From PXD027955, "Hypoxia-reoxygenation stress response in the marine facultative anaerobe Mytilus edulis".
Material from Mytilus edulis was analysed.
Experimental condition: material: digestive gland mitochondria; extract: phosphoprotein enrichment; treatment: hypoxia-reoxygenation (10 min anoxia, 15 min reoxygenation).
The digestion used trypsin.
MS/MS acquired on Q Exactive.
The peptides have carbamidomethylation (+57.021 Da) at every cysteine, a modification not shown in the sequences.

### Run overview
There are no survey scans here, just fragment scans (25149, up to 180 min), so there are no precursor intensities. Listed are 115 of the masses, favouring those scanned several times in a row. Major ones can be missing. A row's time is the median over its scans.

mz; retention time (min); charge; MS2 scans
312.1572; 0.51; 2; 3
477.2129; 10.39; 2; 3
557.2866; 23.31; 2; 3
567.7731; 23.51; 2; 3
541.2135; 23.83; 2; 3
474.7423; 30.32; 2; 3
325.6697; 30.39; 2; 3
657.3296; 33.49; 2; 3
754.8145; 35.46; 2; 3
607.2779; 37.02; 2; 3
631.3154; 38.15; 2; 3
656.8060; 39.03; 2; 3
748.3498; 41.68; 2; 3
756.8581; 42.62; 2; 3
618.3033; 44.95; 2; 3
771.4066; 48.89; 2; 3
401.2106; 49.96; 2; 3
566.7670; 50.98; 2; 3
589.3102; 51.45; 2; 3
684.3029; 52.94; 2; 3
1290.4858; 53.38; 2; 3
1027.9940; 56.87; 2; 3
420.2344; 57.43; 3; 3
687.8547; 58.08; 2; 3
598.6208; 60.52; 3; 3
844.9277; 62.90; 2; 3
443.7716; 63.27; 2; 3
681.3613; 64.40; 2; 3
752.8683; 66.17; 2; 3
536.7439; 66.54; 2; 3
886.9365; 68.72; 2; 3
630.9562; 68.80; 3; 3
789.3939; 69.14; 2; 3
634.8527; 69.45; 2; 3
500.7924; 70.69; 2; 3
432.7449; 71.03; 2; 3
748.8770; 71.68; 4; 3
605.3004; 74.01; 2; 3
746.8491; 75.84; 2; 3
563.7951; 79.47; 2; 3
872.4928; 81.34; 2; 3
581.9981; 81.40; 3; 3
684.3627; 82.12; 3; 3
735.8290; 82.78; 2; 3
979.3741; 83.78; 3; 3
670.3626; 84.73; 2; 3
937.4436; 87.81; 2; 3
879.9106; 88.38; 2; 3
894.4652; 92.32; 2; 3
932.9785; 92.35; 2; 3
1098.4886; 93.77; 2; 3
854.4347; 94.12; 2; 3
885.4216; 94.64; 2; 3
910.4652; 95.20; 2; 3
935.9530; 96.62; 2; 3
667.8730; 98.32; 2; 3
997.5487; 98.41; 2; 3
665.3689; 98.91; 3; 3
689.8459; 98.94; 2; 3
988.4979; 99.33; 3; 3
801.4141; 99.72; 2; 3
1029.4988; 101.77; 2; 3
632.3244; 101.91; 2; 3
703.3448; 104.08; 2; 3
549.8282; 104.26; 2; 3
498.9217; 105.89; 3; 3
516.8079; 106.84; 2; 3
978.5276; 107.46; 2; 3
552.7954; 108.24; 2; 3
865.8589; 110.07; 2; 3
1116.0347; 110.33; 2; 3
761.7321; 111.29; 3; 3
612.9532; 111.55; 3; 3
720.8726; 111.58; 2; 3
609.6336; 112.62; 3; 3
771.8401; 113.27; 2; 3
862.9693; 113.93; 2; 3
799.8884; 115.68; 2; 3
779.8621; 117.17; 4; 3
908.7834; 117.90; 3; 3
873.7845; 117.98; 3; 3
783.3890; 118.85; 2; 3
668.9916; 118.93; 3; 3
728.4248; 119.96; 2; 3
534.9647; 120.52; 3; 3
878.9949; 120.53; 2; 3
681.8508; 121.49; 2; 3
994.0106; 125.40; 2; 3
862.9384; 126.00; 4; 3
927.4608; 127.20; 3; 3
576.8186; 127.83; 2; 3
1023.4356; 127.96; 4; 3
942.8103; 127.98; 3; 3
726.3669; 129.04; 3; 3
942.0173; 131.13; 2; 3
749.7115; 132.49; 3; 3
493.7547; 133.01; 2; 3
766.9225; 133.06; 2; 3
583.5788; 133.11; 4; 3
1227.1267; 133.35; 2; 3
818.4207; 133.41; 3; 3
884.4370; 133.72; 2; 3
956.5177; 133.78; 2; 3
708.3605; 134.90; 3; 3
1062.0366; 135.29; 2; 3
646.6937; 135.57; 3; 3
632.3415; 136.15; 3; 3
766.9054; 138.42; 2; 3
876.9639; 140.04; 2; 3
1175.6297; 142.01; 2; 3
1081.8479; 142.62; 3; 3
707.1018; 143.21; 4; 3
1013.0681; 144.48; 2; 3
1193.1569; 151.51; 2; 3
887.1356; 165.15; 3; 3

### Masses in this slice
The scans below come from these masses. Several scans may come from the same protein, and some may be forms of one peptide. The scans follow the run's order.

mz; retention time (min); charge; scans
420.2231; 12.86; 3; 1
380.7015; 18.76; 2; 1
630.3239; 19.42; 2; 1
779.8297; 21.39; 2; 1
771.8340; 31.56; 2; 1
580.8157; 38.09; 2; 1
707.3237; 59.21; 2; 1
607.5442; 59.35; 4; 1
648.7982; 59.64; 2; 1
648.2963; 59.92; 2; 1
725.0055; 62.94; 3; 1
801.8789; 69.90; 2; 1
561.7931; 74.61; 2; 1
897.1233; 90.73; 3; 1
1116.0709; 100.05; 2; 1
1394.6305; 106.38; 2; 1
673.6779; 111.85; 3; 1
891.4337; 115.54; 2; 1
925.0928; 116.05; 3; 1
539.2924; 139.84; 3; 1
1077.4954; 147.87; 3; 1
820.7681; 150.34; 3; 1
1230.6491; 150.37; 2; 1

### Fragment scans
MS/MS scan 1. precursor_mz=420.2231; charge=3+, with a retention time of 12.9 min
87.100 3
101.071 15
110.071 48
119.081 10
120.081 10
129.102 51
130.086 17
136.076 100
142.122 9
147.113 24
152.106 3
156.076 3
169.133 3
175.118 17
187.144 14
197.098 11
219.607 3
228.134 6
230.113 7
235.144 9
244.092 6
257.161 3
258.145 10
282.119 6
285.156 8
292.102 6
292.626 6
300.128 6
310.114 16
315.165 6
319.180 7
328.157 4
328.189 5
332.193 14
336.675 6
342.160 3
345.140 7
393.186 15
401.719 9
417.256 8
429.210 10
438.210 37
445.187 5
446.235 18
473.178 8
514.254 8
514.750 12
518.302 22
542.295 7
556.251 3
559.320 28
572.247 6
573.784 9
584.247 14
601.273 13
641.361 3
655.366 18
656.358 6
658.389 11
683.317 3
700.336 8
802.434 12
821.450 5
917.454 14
Peptide call: KGDHYVLNGQK
How sure: 99%
Other possibilities: none
Fragment matches: 101.071 (imm Q) | 110.071 (imm H) | 129.102 (y1-H2O) | 130.086 (y1-NH3) | 136.076 (imm Y) | 147.113 (y1) | 219.607 (b4 2+) | 228.134 (LN internal) | 257.161 (y2-H2O) | 258.145 (y2-NH3) | 285.156 (LNG internal) | 292.626 (b5-NH3 2+) | 300.128 (NGQ internal) | 310.114 (GDH internal) | 315.165 (y3-NH3) | 332.193 (y3) | 342.160 (b6-NH3 2+) | 429.210 (y4-NH3) | 438.210 (b4) | 446.235 (y4) | 473.178 (GDHY internal) | 542.295 (y5-NH3) | 559.320 (y5) | 584.247 (b5-NH3) | 601.273 (b5) | 641.361 (y6-NH3) | 658.389 (y6) | 683.317 (b6-NH3) | 700.336 (b6) | 821.450 (y7)

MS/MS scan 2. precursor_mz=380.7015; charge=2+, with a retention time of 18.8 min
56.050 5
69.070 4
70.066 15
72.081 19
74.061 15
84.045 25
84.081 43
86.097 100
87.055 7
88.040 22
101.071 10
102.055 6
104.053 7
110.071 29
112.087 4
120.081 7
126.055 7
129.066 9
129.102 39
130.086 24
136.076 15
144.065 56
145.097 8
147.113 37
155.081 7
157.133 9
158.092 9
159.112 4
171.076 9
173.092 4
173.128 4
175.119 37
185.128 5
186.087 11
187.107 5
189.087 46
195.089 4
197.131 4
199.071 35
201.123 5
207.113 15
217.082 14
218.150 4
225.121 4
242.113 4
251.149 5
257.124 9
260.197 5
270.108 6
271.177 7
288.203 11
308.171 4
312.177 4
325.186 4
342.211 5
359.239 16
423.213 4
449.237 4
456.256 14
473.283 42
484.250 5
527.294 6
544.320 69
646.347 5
Peptide call: DTANALR
How sure: 95%
Other possibilities: none
Fragment matches: 74.061 (imm T) | 86.097 (imm L/I) | 87.055 (imm N) | 88.040 (a1) | 112.087 (imm R-NH3) | 145.097 (TA-CO internal) | 155.081 (TA-H2O internal) | 157.133 (AL-CO internal) | 158.092 (y1-NH3) | 173.092 (TA internal) | 175.119 (y1) | 185.128 (AL internal) | 186.087 (AN internal) | 189.087 (a2) | 199.071 (b2-H2O) | 217.082 (b2) | 257.124 (ANA internal) | 270.108 (b3-H2O) | 271.177 (y2-NH3) | 288.203 (y2) | 342.211 (y3-NH3) | 359.239 (y3) | 456.256 (y4-NH3) | 473.283 (y4) | 527.294 (y5-NH3) | 544.320 (y5)

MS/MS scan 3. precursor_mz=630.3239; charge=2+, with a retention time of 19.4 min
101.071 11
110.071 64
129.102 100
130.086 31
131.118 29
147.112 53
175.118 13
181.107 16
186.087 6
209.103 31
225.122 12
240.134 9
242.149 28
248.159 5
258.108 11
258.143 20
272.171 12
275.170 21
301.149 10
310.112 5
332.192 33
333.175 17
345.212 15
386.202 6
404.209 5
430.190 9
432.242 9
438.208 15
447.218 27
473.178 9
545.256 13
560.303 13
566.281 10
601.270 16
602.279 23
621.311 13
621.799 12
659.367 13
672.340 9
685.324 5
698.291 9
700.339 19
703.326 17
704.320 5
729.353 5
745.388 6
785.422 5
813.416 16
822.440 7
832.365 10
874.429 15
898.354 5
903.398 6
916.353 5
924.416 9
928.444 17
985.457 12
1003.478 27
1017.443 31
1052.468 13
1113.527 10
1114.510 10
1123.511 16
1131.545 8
Against scan 1, the neutral mass is about 0.99 Da heavier. Recurring here: that scan's b4, b5, b6, y1 and y3. Shifted by that mass: that scan's y4 to 447.218, y5 to 560.303, y6 to 659.367, y7 to 822.440.
Peptide call: KGDHYVLN(deam)GQK
How sure: 98%
Other possibilities: none
Fragment matches: 101.071 (imm Q) | 110.071 (imm H) | 129.102 (y1-H2O) | 130.086 (y1-NH3) | 147.112 (y1) | 186.087 (GQ internal) | 258.143 (y2-NH3) | 275.170 (y2) | 301.149 (b3) | 310.112 (GDH internal) | 332.192 (y3) | 430.190 (y4-NH3) | 438.208 (b4) | 447.218 (y4) | 473.178 (GDHY internal) | 560.303 (y5) | 566.281 (y10 2+) | 601.270 (b5) | 621.311 (prec-H2O 2+) | 621.799 (prec-NH3 2+) | 659.367 (y6) | 672.340 (a6) | 700.339 (b6) | 785.422 (a7) | 813.416 (b7) | 822.440 (y7) | 928.444 (b8) | 985.457 (b9) | 1113.527 (b10) | 1114.510 (y10-NH3) | 1131.545 (y10)

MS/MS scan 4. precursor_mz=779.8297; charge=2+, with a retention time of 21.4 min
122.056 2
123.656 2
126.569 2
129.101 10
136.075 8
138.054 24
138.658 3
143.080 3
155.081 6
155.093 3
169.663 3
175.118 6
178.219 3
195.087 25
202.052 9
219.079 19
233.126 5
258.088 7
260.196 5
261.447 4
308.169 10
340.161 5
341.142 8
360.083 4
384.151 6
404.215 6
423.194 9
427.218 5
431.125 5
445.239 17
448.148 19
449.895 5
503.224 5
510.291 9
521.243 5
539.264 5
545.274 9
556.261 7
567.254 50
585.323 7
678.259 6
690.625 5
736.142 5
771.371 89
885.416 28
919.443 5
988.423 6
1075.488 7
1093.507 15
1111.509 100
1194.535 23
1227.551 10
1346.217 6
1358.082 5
Peptide call: AM(ox)NDPENPENQQR
How sure: 99%
Other possibilities: none
Fragment matches: 155.081 (b2-CH4SO) | 175.118 (y1) | 219.079 (b2) | 341.142 (PEN internal) | 384.151 (b4-CH4SO) | 431.125 (b4-NH3) | 448.148 (b4) | 545.274 (y4) | 556.261 (y9 2+) | 771.371 (y6) | 885.416 (y7) | 1093.507 (y9-H2O) | 1111.509 (y9)

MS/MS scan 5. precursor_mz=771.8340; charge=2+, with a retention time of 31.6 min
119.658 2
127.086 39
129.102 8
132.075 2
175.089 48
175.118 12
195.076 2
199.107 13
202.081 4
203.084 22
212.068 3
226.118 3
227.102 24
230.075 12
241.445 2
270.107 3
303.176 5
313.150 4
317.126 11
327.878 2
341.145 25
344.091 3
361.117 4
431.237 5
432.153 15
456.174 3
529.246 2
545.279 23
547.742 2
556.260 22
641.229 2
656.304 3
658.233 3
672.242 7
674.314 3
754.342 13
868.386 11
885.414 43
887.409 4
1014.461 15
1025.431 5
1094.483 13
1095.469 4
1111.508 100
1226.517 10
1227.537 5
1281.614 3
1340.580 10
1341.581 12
Against scan 4, this peptide measures about 15.99 Da lighter. Shared peaks include scan 4's y1, y4, y7, y9 and y9 2+. Moved by the same mass: scan 4's b2 to 203.084, b4 to 432.153.
Peptide call: AMNDPENPENQQR
How sure: 99%
Other possibilities: none
Fragment matches: 175.089 (a2) | 175.118 (y1) | 199.107 (PE-CO internal) | 202.081 (ND-CO internal) | 203.084 (b2) | 227.102 (PE internal) | 230.075 (ND internal) | 303.176 (y2) | 317.126 (b3) | 341.145 (PEN internal) | 361.117 (MND internal) | 431.237 (y3) | 432.153 (b4) | 456.174 (NDPE internal) | 545.279 (y4) | 547.742 (y9-NH3 2+) | 556.260 (y9 2+) | 641.229 (b6-NH3) | 656.304 (y5-H2O) | 674.314 (y5) | 754.342 (y6-NH3) | 868.386 (y7-NH3) | 885.414 (y7) | 1014.461 (y8) | 1094.483 (y9-NH3) | 1111.508 (y9) | 1340.580 (y11) | 1341.581 (y11 iso1)

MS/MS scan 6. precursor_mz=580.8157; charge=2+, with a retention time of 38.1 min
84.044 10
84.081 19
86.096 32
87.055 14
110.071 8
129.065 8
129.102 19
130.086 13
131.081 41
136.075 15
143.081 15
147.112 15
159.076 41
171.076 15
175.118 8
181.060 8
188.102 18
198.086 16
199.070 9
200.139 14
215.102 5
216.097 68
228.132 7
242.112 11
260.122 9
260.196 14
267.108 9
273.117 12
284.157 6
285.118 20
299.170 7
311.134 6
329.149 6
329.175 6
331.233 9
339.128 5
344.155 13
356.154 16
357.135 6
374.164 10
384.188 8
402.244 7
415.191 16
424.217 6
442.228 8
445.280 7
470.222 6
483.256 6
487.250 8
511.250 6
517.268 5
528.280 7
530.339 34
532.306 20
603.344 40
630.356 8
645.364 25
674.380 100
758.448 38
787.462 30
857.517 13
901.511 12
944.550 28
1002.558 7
Peptide call: SATNIAASNALK
How sure: 99%
Other possibilities: none
Fragment matches: 84.081 (imm K-NH3) | 86.096 (imm L/I) | 87.055 (imm N) | 129.102 (y1-H2O) | 130.086 (y1-NH3) | 131.081 (a2) | 143.081 (AA internal) | 147.112 (y1) | 159.076 (b2) | 188.102 (TN-CO internal) | 198.086 (TN-H2O internal) | 200.139 (NI-CO internal) | 216.097 (TN internal) | 228.132 (NI internal) | 242.112 (b3-H2O) | 260.122 (b3) | 260.196 (y2) | 273.117 (ASN internal) | 299.170 (NIA internal) | 331.233 (y3) | 344.155 (AASN internal) | 356.154 (b4-H2O) | 357.135 (b4-NH3) | 374.164 (b4) | 445.280 (y4) | 470.222 (b5-NH3) | 487.250 (b5) | 532.306 (y5) | 603.344 (y6) | 674.380 (y7) | 787.462 (y8) | 901.511 (y9) | 1002.558 (y10)

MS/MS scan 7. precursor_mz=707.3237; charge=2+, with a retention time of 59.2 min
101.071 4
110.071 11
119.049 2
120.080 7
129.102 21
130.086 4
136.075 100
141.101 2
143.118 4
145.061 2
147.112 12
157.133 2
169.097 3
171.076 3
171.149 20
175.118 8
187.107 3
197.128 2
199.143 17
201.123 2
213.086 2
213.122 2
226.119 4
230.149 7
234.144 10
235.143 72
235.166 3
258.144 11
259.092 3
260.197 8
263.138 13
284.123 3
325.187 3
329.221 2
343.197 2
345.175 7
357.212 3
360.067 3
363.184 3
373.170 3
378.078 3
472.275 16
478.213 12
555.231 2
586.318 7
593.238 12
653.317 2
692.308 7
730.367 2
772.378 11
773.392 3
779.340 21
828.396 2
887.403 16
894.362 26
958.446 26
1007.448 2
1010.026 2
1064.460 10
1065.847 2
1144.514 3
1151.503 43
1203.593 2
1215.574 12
Peptide call: YVSGIDSVDDESK
How sure: 99%
Other possibilities: none
Fragment matches: 129.102 (y1-H2O) | 130.086 (y1-NH3) | 136.075 (imm Y) | 145.061 (SG internal) | 147.112 (y1) | 169.097 (VS-H2O internal) | 187.107 (VS internal) | 234.144 (y2) | 235.143 (a2) | 258.144 (SGI internal) | 263.138 (b2) | 345.175 (y3-H2O) | 357.212 (VSGI internal) | 363.184 (y3) | 373.170 (SGID internal) | 478.213 (y4) | 593.238 (y5) | 692.308 (y6) | 779.340 (y7) | 894.362 (y8) | 1007.448 (y9) | 1064.460 (y10) | 1151.503 (y11)

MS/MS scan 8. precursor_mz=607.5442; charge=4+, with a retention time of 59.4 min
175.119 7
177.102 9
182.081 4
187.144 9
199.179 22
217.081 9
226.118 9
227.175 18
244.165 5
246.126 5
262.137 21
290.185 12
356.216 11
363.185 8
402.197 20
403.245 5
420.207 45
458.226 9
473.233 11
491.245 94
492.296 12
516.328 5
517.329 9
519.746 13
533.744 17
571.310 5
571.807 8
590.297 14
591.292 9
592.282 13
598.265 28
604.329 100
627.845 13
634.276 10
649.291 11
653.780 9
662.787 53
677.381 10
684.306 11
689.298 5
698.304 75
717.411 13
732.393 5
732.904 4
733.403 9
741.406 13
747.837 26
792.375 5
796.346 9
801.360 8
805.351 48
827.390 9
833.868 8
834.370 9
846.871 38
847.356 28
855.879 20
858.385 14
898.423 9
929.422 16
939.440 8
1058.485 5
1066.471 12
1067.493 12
Peptide call: GAGPTHAHEAHEEAVDTILAGTDK
How sure: 99%
Other possibilities: none
Fragment matches: 199.179 (IL-CO internal) | 217.081 (DT internal) | 226.118 (AGP internal) | 227.175 (IL internal) | 246.126 (y5 2+) | 262.137 (y2) | 363.185 (y3) | 402.197 (y4-H2O) | 420.207 (y4) | 473.233 (y5-H2O) | 491.245 (y5) | 533.744 (b11 2+) | 592.282 (b7) | 598.265 (b12 2+) | 604.329 (y6) | 653.780 (b13-H2O 2+) | 662.787 (b13 2+) | 689.298 (b14-H2O 2+) | 698.304 (b14 2+) | 717.411 (y7) | 747.837 (b15 2+) | 796.346 (b16-H2O 2+) | 805.351 (b16 2+) | 846.871 (b17-H2O 2+) | 855.879 (b17 2+) | 858.385 (b9) | 929.422 (b10) | 1066.471 (b11)

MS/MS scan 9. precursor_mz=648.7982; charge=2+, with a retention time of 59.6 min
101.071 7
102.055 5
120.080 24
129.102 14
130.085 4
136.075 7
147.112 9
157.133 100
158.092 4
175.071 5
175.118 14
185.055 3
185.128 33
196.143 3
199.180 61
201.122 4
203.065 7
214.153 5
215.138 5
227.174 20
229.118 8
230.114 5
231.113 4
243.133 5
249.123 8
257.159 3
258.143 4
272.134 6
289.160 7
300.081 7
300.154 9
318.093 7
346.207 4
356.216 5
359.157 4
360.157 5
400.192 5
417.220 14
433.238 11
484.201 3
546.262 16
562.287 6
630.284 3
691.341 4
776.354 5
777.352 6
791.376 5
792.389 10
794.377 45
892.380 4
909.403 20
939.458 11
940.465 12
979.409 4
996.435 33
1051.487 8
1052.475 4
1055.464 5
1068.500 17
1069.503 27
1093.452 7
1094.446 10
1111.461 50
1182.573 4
Peptide call: ALDSDFTEQNR picked at isotope +1
How sure: 99%
Other possibilities: none
Fragment matches: 101.071 (imm Q) | 102.055 (imm E) | 120.080 (imm F) | 157.133 (a2) | 158.092 (y1-NH3) | 175.071 (DS-CO internal) | 175.118 (y1) | 185.055 (DS-H2O internal) | 185.128 (b2) | 201.122 (LD-CO internal) | 203.065 (DS internal) | 229.118 (LD internal) | 231.113 (FT-H2O internal) | 249.123 (FT internal) | 272.134 (y2-NH3) | 289.160 (y2) | 300.081 (DSD-H2O internal) | 300.154 (b3) | 318.093 (DSD internal) | 359.157 (TEQ internal) | 400.192 (y3-NH3) | 417.220 (y3) | 484.201 (b5-H2O) | 546.262 (y4) | 630.284 (y5-NH3) | 777.352 (y6-NH3) | 794.377 (y6) | 892.380 (y7-NH3) | 909.403 (y7) | 979.409 (y8-NH3) | 996.435 (y8) | 1093.452 (y9-H2O) | 1094.446 (y9-H2O iso1) | 1111.461 (y9)

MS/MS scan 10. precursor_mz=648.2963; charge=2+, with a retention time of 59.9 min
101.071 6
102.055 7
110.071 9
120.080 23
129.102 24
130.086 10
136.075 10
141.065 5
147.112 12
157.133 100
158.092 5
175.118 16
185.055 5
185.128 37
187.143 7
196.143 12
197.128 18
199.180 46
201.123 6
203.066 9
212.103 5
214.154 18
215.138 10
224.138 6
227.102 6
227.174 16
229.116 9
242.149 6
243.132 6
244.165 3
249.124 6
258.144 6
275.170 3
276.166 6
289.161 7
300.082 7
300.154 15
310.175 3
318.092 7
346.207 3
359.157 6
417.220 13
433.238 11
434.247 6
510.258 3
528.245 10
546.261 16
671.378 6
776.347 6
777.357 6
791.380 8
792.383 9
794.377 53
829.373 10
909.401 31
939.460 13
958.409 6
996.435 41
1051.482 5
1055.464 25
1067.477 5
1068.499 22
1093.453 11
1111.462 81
Peptide call: ALDSDFTEQNR
How sure: 99%
Other possibilities: none
Fragment matches: 101.071 (imm Q) | 102.055 (imm E) | 120.080 (imm F) | 157.133 (a2) | 158.092 (y1-NH3) | 175.118 (y1) | 185.055 (DS-H2O internal) | 185.128 (b2) | 201.123 (LD-CO internal) | 203.066 (DS internal) | 229.116 (LD internal) | 249.124 (FT internal) | 289.161 (y2) | 300.082 (DSD-H2O internal) | 300.154 (b3) | 318.092 (DSD internal) | 359.157 (TEQ internal) | 417.220 (y3) | 528.245 (y4-H2O) | 546.261 (y4) | 777.357 (y6-NH3) | 794.377 (y6) | 909.401 (y7) | 996.435 (y8) | 1093.453 (y9-H2O) | 1111.462 (y9)

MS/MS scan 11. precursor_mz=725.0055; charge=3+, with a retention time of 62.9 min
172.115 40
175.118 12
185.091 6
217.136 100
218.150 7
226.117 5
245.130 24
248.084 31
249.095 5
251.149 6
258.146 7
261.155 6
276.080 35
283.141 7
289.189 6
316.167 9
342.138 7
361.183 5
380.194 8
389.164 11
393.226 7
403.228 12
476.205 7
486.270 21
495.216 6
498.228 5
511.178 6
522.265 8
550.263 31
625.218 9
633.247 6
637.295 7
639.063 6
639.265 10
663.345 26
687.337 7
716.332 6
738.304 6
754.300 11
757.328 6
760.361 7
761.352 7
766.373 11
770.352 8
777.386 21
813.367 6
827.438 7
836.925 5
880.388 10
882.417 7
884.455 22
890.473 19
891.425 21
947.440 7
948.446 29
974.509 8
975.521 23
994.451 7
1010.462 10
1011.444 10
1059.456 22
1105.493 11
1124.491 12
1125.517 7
Peptide call: MLAALHEDENTGNNLM(ox)NAAK
How sure: 99%
Other possibilities: none
Fragment matches: 217.136 (a2) | 218.150 (y2) | 245.130 (b2) | 289.189 (y3) | 316.167 (b3) | 403.228 (y4) | 495.216 (LHED internal) | 511.178 (HEDE internal) | 550.263 (y5) | 663.345 (y6) | 760.361 (y7-NH3) | 766.373 (b7) | 777.386 (y7) | 884.455 (y9-CH4SO) | 891.425 (y8) | 948.446 (y9) | 1010.462 (b9) | 1124.491 (b10)

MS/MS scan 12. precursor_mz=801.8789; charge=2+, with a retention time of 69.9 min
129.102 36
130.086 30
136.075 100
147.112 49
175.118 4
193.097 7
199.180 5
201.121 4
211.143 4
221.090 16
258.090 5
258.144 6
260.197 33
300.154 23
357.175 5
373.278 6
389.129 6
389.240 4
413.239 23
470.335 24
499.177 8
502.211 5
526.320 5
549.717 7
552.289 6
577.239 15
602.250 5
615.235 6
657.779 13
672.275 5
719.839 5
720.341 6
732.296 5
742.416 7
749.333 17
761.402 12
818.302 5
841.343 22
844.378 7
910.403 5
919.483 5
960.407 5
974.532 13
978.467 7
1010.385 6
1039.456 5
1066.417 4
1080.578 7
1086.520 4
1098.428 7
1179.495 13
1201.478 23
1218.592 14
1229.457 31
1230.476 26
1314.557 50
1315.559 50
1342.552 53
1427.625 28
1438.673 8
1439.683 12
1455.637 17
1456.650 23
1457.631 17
Peptide call: no confident match

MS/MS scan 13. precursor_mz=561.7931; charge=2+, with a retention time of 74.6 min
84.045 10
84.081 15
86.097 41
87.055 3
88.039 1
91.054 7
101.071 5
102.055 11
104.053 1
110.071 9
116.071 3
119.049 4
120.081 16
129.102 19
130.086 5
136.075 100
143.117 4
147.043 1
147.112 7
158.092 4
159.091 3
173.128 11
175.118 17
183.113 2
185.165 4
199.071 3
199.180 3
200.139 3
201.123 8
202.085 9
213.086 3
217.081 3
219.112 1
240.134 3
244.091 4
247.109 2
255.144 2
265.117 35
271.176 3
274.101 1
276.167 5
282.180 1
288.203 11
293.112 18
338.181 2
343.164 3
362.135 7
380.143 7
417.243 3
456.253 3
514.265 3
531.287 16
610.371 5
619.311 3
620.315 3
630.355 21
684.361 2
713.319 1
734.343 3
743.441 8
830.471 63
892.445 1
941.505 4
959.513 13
Peptide call: YESLVNELR
How sure: 99%
Other possibilities: none
Fragment matches: 84.045 (imm E-H2O) | 86.097 (imm L/I) | 87.055 (imm N) | 102.055 (imm E) | 136.075 (imm Y) | 158.092 (y1-NH3) | 173.128 (SL-CO internal) | 175.118 (y1) | 183.113 (SL-H2O internal) | 199.071 (ES-H2O internal) | 201.123 (SL internal) | 217.081 (ES internal) | 244.091 (NE internal) | 265.117 (a2) | 271.176 (y2-NH3) | 288.203 (y2) | 293.112 (b2) | 362.135 (b3-H2O) | 380.143 (b3) | 417.243 (y3) | 514.265 (y4-NH3) | 531.287 (y4) | 630.355 (y5) | 743.441 (y6) | 830.471 (y7) | 941.505 (y8-H2O) | 959.513 (y8)

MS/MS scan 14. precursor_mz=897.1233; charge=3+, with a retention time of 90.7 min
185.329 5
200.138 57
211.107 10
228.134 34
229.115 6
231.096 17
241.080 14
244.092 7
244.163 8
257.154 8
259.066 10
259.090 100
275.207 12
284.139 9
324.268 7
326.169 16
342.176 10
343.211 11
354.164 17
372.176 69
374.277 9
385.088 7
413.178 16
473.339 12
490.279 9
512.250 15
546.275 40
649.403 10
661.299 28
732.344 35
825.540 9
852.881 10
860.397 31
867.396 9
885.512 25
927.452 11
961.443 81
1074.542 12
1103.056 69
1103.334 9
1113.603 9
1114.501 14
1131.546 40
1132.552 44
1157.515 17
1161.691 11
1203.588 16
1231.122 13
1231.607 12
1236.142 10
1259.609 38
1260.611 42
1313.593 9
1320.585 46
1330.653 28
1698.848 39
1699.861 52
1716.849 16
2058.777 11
Peptide call: EEIIPIAAHHDQTGEYPWEVVKK
How sure: 90%
Other possibilities: none
Fragment matches: 231.096 (a2) | 241.080 (b2-H2O) | 259.090 (b2) | 275.207 (y2) | 354.164 (b3-H2O) | 372.176 (b3) | 374.277 (y3) | 413.178 (PWE internal) | 473.339 (y4) | 490.279 (PIAAH internal) | 512.250 (PWEV internal) | 885.512 (y7) | 1103.056 (y19 2+)

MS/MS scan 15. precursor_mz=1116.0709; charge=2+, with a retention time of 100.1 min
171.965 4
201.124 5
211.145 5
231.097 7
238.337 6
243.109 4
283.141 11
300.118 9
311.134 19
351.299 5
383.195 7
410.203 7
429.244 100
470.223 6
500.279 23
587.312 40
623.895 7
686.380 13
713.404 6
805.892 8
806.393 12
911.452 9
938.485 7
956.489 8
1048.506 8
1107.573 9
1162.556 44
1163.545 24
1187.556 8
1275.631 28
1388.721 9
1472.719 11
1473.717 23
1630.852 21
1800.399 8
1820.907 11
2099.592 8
Peptide call: AVTESINQLINTCTVSAPGQK
How sure: 90%
Other possibilities: none
Fragment matches: 201.124 (VT internal) | 231.097 (TE internal) | 243.109 (NQ internal) | 283.141 (PGQ internal) | 383.195 (b4-H2O) | 429.244 (y4) | 470.223 (b5-H2O) | 500.279 (y5) | 587.312 (y6) | 686.380 (y7) | 938.485 (b9-H2O) | 1048.506 (y10) | 1162.556 (y11) | 1275.631 (y12) | 1388.721 (y13)

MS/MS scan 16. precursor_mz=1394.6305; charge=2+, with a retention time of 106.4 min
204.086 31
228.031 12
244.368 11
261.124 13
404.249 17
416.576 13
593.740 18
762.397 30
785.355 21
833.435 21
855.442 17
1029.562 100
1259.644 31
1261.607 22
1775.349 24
Peptide call: M(ox)LEEPLM(ox)CAYCVTEPVAGSDVSGIK
How sure: 90%
Other possibilities: none
Fragment matches: 261.124 (b2) | 404.249 (y4) | 762.397 (y8) | 833.435 (y9) | 1029.562 (y11) | 1259.644 (y13)

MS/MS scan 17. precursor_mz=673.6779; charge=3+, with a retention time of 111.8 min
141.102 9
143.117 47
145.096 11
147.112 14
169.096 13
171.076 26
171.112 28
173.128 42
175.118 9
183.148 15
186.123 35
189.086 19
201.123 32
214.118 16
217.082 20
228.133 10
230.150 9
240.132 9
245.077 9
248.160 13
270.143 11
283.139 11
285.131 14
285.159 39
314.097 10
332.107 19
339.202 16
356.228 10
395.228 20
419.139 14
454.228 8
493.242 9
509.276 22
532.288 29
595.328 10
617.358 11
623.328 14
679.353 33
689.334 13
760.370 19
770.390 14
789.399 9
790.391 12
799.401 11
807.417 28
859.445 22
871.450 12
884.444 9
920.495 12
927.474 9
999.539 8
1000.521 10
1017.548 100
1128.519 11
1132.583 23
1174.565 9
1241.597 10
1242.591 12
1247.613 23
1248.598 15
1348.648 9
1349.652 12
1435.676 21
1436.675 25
Peptide call: GLNVSLSTDDPLQFHFTK
How sure: 99%
Other possibilities: none
Fragment matches: 143.117 (a2) | 147.112 (y1) | 171.076 (ST-H2O internal) | 171.112 (b2) | 173.128 (SL-CO internal) | 186.123 (NV-CO internal) | 189.086 (ST internal) | 201.123 (SL internal) | 214.118 (NV internal) | 217.082 (TD internal) | 228.133 (LN internal) | 230.150 (y2-H2O) | 248.160 (y2) | 285.131 (FH internal) | 285.159 (b3) | 314.097 (TDD-H2O internal) | 332.107 (TDD internal) | 339.202 (PLQ internal) | 395.228 (y3) | 419.139 (STDD internal) | 454.228 (b5-NH3) | 509.276 (y8 2+) | 532.288 (y4) | 623.328 (PLQFH internal) | 679.353 (y5) | 770.390 (PLQFHF internal) | 789.399 (y6-H2O) | 790.391 (y6-NH3) | 807.417 (y6) | 920.495 (y7) | 999.539 (y8-H2O) | 1000.521 (y8-NH3) | 1017.548 (y8) | 1132.583 (y9) | 1247.613 (y10) | 1348.648 (y11) | 1349.652 (y11 iso1) | 1435.676 (y12) | 1436.675 (y12 iso1)

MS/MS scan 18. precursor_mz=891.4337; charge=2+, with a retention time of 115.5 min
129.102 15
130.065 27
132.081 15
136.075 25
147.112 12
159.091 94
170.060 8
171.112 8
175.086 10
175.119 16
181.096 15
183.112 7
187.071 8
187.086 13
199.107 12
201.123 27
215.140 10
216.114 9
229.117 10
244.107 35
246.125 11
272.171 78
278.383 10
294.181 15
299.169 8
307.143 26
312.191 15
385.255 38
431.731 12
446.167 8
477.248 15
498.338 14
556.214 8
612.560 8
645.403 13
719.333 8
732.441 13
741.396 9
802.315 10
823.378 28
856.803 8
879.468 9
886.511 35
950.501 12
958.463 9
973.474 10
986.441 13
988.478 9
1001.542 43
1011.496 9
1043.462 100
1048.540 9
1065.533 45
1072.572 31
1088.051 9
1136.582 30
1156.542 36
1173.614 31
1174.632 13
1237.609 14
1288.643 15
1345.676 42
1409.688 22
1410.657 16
Peptide call: VSWGDTADAM(ox)SFIIPR
How sure: 99%
Other possibilities: none
Fragment matches: 159.091 (imm W) | 175.119 (y1) | 272.171 (y2) | 385.255 (y3) | 446.167 (SWGD internal) | 498.338 (y4) | 645.403 (y5) | 732.441 (y6) | 879.468 (y7) | 886.511 (y8-CH4SO) | 950.501 (y8) | 1001.542 (y9-CH4SO) | 1065.533 (y9) | 1072.572 (y10-CH4SO) | 1136.582 (y10) | 1173.614 (y11-CH4SO) | 1237.609 (y11) | 1288.643 (y12-CH4SO) | 1345.676 (y13-CH4SO) | 1409.688 (y13)

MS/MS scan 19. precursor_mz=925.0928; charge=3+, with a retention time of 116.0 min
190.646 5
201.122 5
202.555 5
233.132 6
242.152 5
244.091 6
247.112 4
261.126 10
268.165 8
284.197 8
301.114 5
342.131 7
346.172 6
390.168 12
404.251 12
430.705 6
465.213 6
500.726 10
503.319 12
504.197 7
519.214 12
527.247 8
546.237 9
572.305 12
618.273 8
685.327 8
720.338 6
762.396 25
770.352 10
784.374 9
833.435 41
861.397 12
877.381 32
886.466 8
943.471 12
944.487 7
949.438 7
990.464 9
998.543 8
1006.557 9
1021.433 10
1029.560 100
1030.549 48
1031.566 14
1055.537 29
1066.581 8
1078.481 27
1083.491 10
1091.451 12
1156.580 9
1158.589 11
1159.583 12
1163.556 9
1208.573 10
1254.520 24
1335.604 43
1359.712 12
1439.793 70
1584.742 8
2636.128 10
Peptide call: M(ox)LEEPLMCAYCVTEPVAGSDVSGIK picked at isotope +1
How sure: 90%
Other possibilities: none
Fragment matches: 233.132 (a2) | 261.126 (b2) | 268.165 (PVA internal) | 390.168 (b3) | 404.251 (y4) | 503.319 (y5) | 519.214 (b4) | 527.247 (PVAGSD internal) | 762.396 (y8) | 833.435 (y9) | 1029.560 (y11) | 1091.451 (b9) | 1158.589 (y12) | 1159.583 (y12 iso1) | 1254.520 (b10)

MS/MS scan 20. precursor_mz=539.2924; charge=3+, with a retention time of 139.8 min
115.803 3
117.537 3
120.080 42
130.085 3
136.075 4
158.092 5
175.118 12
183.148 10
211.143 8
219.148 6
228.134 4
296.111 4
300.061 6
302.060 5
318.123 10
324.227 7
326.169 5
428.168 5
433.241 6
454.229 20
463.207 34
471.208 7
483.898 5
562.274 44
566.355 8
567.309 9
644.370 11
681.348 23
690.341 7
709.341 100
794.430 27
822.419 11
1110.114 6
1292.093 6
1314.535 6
Peptide call: DPIQLNLLFVQCR
How sure: 99%
Other possibilities: none
Fragment matches: 120.080 (imm F) | 158.092 (y1-NH3) | 175.118 (y1) | 183.148 (PI-CO internal) | 211.143 (PI internal) | 228.134 (LN internal) | 318.123 (y2-NH3) | 326.169 (b3) | 454.229 (b4) | 463.207 (y3) | 562.274 (y4) | 567.309 (b5) | 681.348 (b6) | 709.341 (y5) | 794.430 (b7) | 822.419 (y6)

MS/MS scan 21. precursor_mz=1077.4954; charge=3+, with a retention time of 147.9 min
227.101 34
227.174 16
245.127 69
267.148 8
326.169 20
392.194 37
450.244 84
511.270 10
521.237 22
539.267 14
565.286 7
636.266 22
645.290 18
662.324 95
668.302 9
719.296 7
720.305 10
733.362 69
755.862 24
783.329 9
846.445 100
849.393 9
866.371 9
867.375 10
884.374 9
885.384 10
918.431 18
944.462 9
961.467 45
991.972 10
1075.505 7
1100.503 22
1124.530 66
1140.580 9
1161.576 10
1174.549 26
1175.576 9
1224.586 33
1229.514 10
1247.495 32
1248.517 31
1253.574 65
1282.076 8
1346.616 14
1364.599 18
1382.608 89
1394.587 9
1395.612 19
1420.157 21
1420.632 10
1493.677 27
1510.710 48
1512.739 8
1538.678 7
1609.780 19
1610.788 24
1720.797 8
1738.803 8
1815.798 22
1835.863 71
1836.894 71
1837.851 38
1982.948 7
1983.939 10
Peptide call: FPFFEDTFSEFPEVKEEYDLAPDFQR picked at isotope +1
How sure: 99%
Other possibilities: none
Fragment matches: 227.101 (PE internal) | 245.127 (b2) | 326.169 (PEV internal) | 392.194 (b3) | 450.244 (y3) | 511.270 (a4) | 521.237 (PFFE internal) | 539.267 (b4) | 636.266 (PFFED internal) | 645.290 (y5-NH3) | 662.324 (y5) | 668.302 (b5) | 733.362 (y6) | 755.862 (y12 2+) | 783.329 (b6) | 846.445 (y7) | 866.371 (b7-H2O) | 867.375 (b7-H2O iso1) | 884.374 (b7) | 885.384 (b7 iso1) | 918.431 (y15 2+) | 961.467 (y8) | 991.972 (y16 2+) | 1124.530 (y9) | 1229.514 (b10-H2O) | 1247.495 (b10) | 1253.574 (y10) | 1364.599 (y11-H2O) | 1382.608 (y11) | 1394.587 (b11) | 1493.677 (y12-NH3) | 1510.710 (y12) | 1609.780 (y13) | 1610.788 (y13 iso1) | 1720.797 (y14-H2O) | 1738.803 (y14) | 1835.863 (y15) | 1982.948 (y16) | 1983.939 (y16 iso1)

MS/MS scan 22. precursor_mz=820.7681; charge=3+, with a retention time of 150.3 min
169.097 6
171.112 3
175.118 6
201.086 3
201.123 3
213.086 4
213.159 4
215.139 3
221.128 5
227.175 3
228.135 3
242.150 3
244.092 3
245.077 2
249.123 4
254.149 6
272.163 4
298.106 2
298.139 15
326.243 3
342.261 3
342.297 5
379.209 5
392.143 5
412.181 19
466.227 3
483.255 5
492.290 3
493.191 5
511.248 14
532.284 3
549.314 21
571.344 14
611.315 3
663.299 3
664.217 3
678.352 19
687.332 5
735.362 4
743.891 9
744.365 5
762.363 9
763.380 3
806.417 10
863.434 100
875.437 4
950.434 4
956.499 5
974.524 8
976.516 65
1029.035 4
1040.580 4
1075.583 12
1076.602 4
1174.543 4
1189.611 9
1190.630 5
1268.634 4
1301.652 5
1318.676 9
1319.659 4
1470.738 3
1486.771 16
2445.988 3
Peptide call: GITFEDVLVPAENVLGQEGLGFR
How sure: 90%
Other possibilities: none
Fragment matches: 169.097 (PA internal) | 171.112 (b2) | 175.118 (y1) | 201.086 (AE internal) | 213.159 (VL internal) | 215.139 (IT internal) | 221.128 (TF-CO internal) | 228.135 (GLG internal) | 244.092 (EN internal) | 245.077 (ED internal) | 249.123 (TF internal) | 254.149 (b3-H2O) | 272.163 (b3) | 298.139 (PAE internal) | 379.209 (y3) | 392.143 (FED internal) | 412.181 (PAEN internal) | 492.290 (y4) | 493.191 (TFED internal) | 511.248 (PAENV internal) | 532.284 (y5-NH3) | 549.314 (y5) | 663.299 (b6) | 678.352 (y6) | 735.362 (y14-NH3 2+) | 743.891 (y14 2+) | 744.365 (b7-H2O) | 762.363 (b7) | 806.417 (y7) | 863.434 (y8) | 875.437 (b8) | 956.499 (b9-H2O) | 974.524 (b9) | 976.516 (y9) | 1075.583 (y10) | 1189.611 (y11) | 1301.652 (y12-NH3) | 1318.676 (y12) | 1486.771 (y14)

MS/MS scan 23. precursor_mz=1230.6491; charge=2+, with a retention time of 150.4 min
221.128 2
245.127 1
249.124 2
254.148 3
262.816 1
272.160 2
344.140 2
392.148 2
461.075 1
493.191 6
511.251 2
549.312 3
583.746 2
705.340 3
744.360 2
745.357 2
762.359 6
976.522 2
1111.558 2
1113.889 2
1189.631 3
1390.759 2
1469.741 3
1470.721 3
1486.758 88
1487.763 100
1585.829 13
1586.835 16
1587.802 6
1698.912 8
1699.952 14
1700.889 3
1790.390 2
The same neutral mass as scan 22, in a different charge state and at about the same time. Recurring here: scan 22's b3, b7, y5, y9, y11 and y14.
Peptide call: GITFEDVLVPAENVLGQEGLGFR
How sure: 90%
Other possibilities: none
Fragment matches: 221.128 (TF-CO internal) | 249.124 (TF internal) | 254.148 (b3-H2O) | 272.160 (b3) | 493.191 (TFED internal) | 511.251 (PAENV internal) | 549.312 (y5) | 744.360 (b7-H2O) | 762.359 (b7) | 976.522 (y9) | 1189.631 (y11) | 1469.741 (y14-NH3) | 1486.758 (y14) | 1487.763 (y14 iso1) | 1585.829 (y15) | 1586.835 (y15 iso1) | 1698.912 (y16)

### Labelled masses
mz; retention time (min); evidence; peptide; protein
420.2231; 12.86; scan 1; KGDHYVLNGQK; Medium-chain specific acyl-CoA dehydrogenase, mitochondrial (A0A8S3UN61)
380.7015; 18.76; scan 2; DTANALR; TLN (A0A8S3Q0V7)
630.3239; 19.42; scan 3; KGDHYVLN(deam)GQK; Medium-chain specific acyl-CoA dehydrogenase, mitochondrial (A0A8S3UN61)
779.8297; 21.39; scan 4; AM(ox)NDPENPENQQR; TLN (A0A8S3Q0V7)
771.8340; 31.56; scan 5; AMNDPENPENQQR; TLN (A0A8S3Q0V7)
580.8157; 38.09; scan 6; SATNIAASNALK; TLN (A0A8S3Q0V7)
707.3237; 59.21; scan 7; YVSGIDSVDDESK; AMP deaminase 2 (A0A8S3SWV5)
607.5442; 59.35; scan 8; GAGPTHAHEAHEEAVDTILAGTDK; TLN (A0A8S3Q0V7)
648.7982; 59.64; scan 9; ALDSDFTEQNR picked at isotope +1; TLN (A0A8S3Q0V7)
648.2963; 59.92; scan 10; ALDSDFTEQNR; TLN (A0A8S3Q0V7)
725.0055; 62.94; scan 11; MLAALHEDENTGNNLM(ox)NAAK; TLN (A0A8S3Q0V7)
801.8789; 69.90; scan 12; unknown; -
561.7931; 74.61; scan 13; YESLVNELR; AMP deaminase 2 (A0A8S3SWV5)
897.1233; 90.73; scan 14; EEIIPIAAHHDQTGEYPWEVVKK; Medium-chain specific acyl-CoA dehydrogenase, mitochondrial (A0A8S3UN61)
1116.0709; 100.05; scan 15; AVTESINQLINTCTVSAPGQK; TLN (A0A8S3Q0V7)
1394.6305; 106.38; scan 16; M(ox)LEEPLM(ox)CAYCVTEPVAGSDVSGIK; Medium-chain specific acyl-CoA dehydrogenase, mitochondrial (A0A8S3UN61)
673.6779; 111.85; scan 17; GLNVSLSTDDPLQFHFTK; AMP deaminase 2 (A0A8S3SWV5)
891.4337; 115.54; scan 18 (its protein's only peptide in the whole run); VSWGDTADAM(ox)SFIIPR; Gamma-secretase subunit PEN-2 (A0A8S3TW81) (rests on one peptide)
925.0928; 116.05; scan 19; M(ox)LEEPLMCAYCVTEPVAGSDVSGIK picked at isotope +1; Medium-chain specific acyl-CoA dehydrogenase, mitochondrial (A0A8S3UN61)
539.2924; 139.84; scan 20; DPIQLNLLFVQCR; TLN (A0A8S3Q0V7)
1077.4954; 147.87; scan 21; FPFFEDTFSEFPEVKEEYDLAPDFQR picked at isotope +1; AMP deaminase 2 (A0A8S3SWV5)
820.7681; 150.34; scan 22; GITFEDVLVPAENVLGQEGLGFR; Medium-chain specific acyl-CoA dehydrogenase, mitochondrial (A0A8S3UN61)
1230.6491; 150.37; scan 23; GITFEDVLVPAENVLGQEGLGFR; Medium-chain specific acyl-CoA dehydrogenase, mitochondrial (A0A8S3UN61)

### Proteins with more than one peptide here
- Scans 1, 3, 14, 16, 19, 22 and 23: 4 peptides of Medium-chain specific acyl-CoA dehydrogenase, mitochondrial (MEDL_58753, A0A8S3UN61). These scans cover residues 66-88, 157-181, 187-197 and 257-279 of its 394 residues.
- Scans 2, 4, 5, 6, 8, 9, 10, 11, 15 and 20: 8 peptides of TLN (MEDL_3174, A0A8S3Q0V7). These scans cover residues 211-223, 552-571, 727-750, 794-805, 1017-1023, 1066-1078, 1235-1255 and 1520-1530 of its 1574 residues.
- Scans 7, 13, 17 and 21: 4 peptides of AMP deaminase 2 (MEDL_34808, A0A8S3SWV5). These scans cover residues 167-192, 592-604, 728-745 and 816-824 of its 846 residues.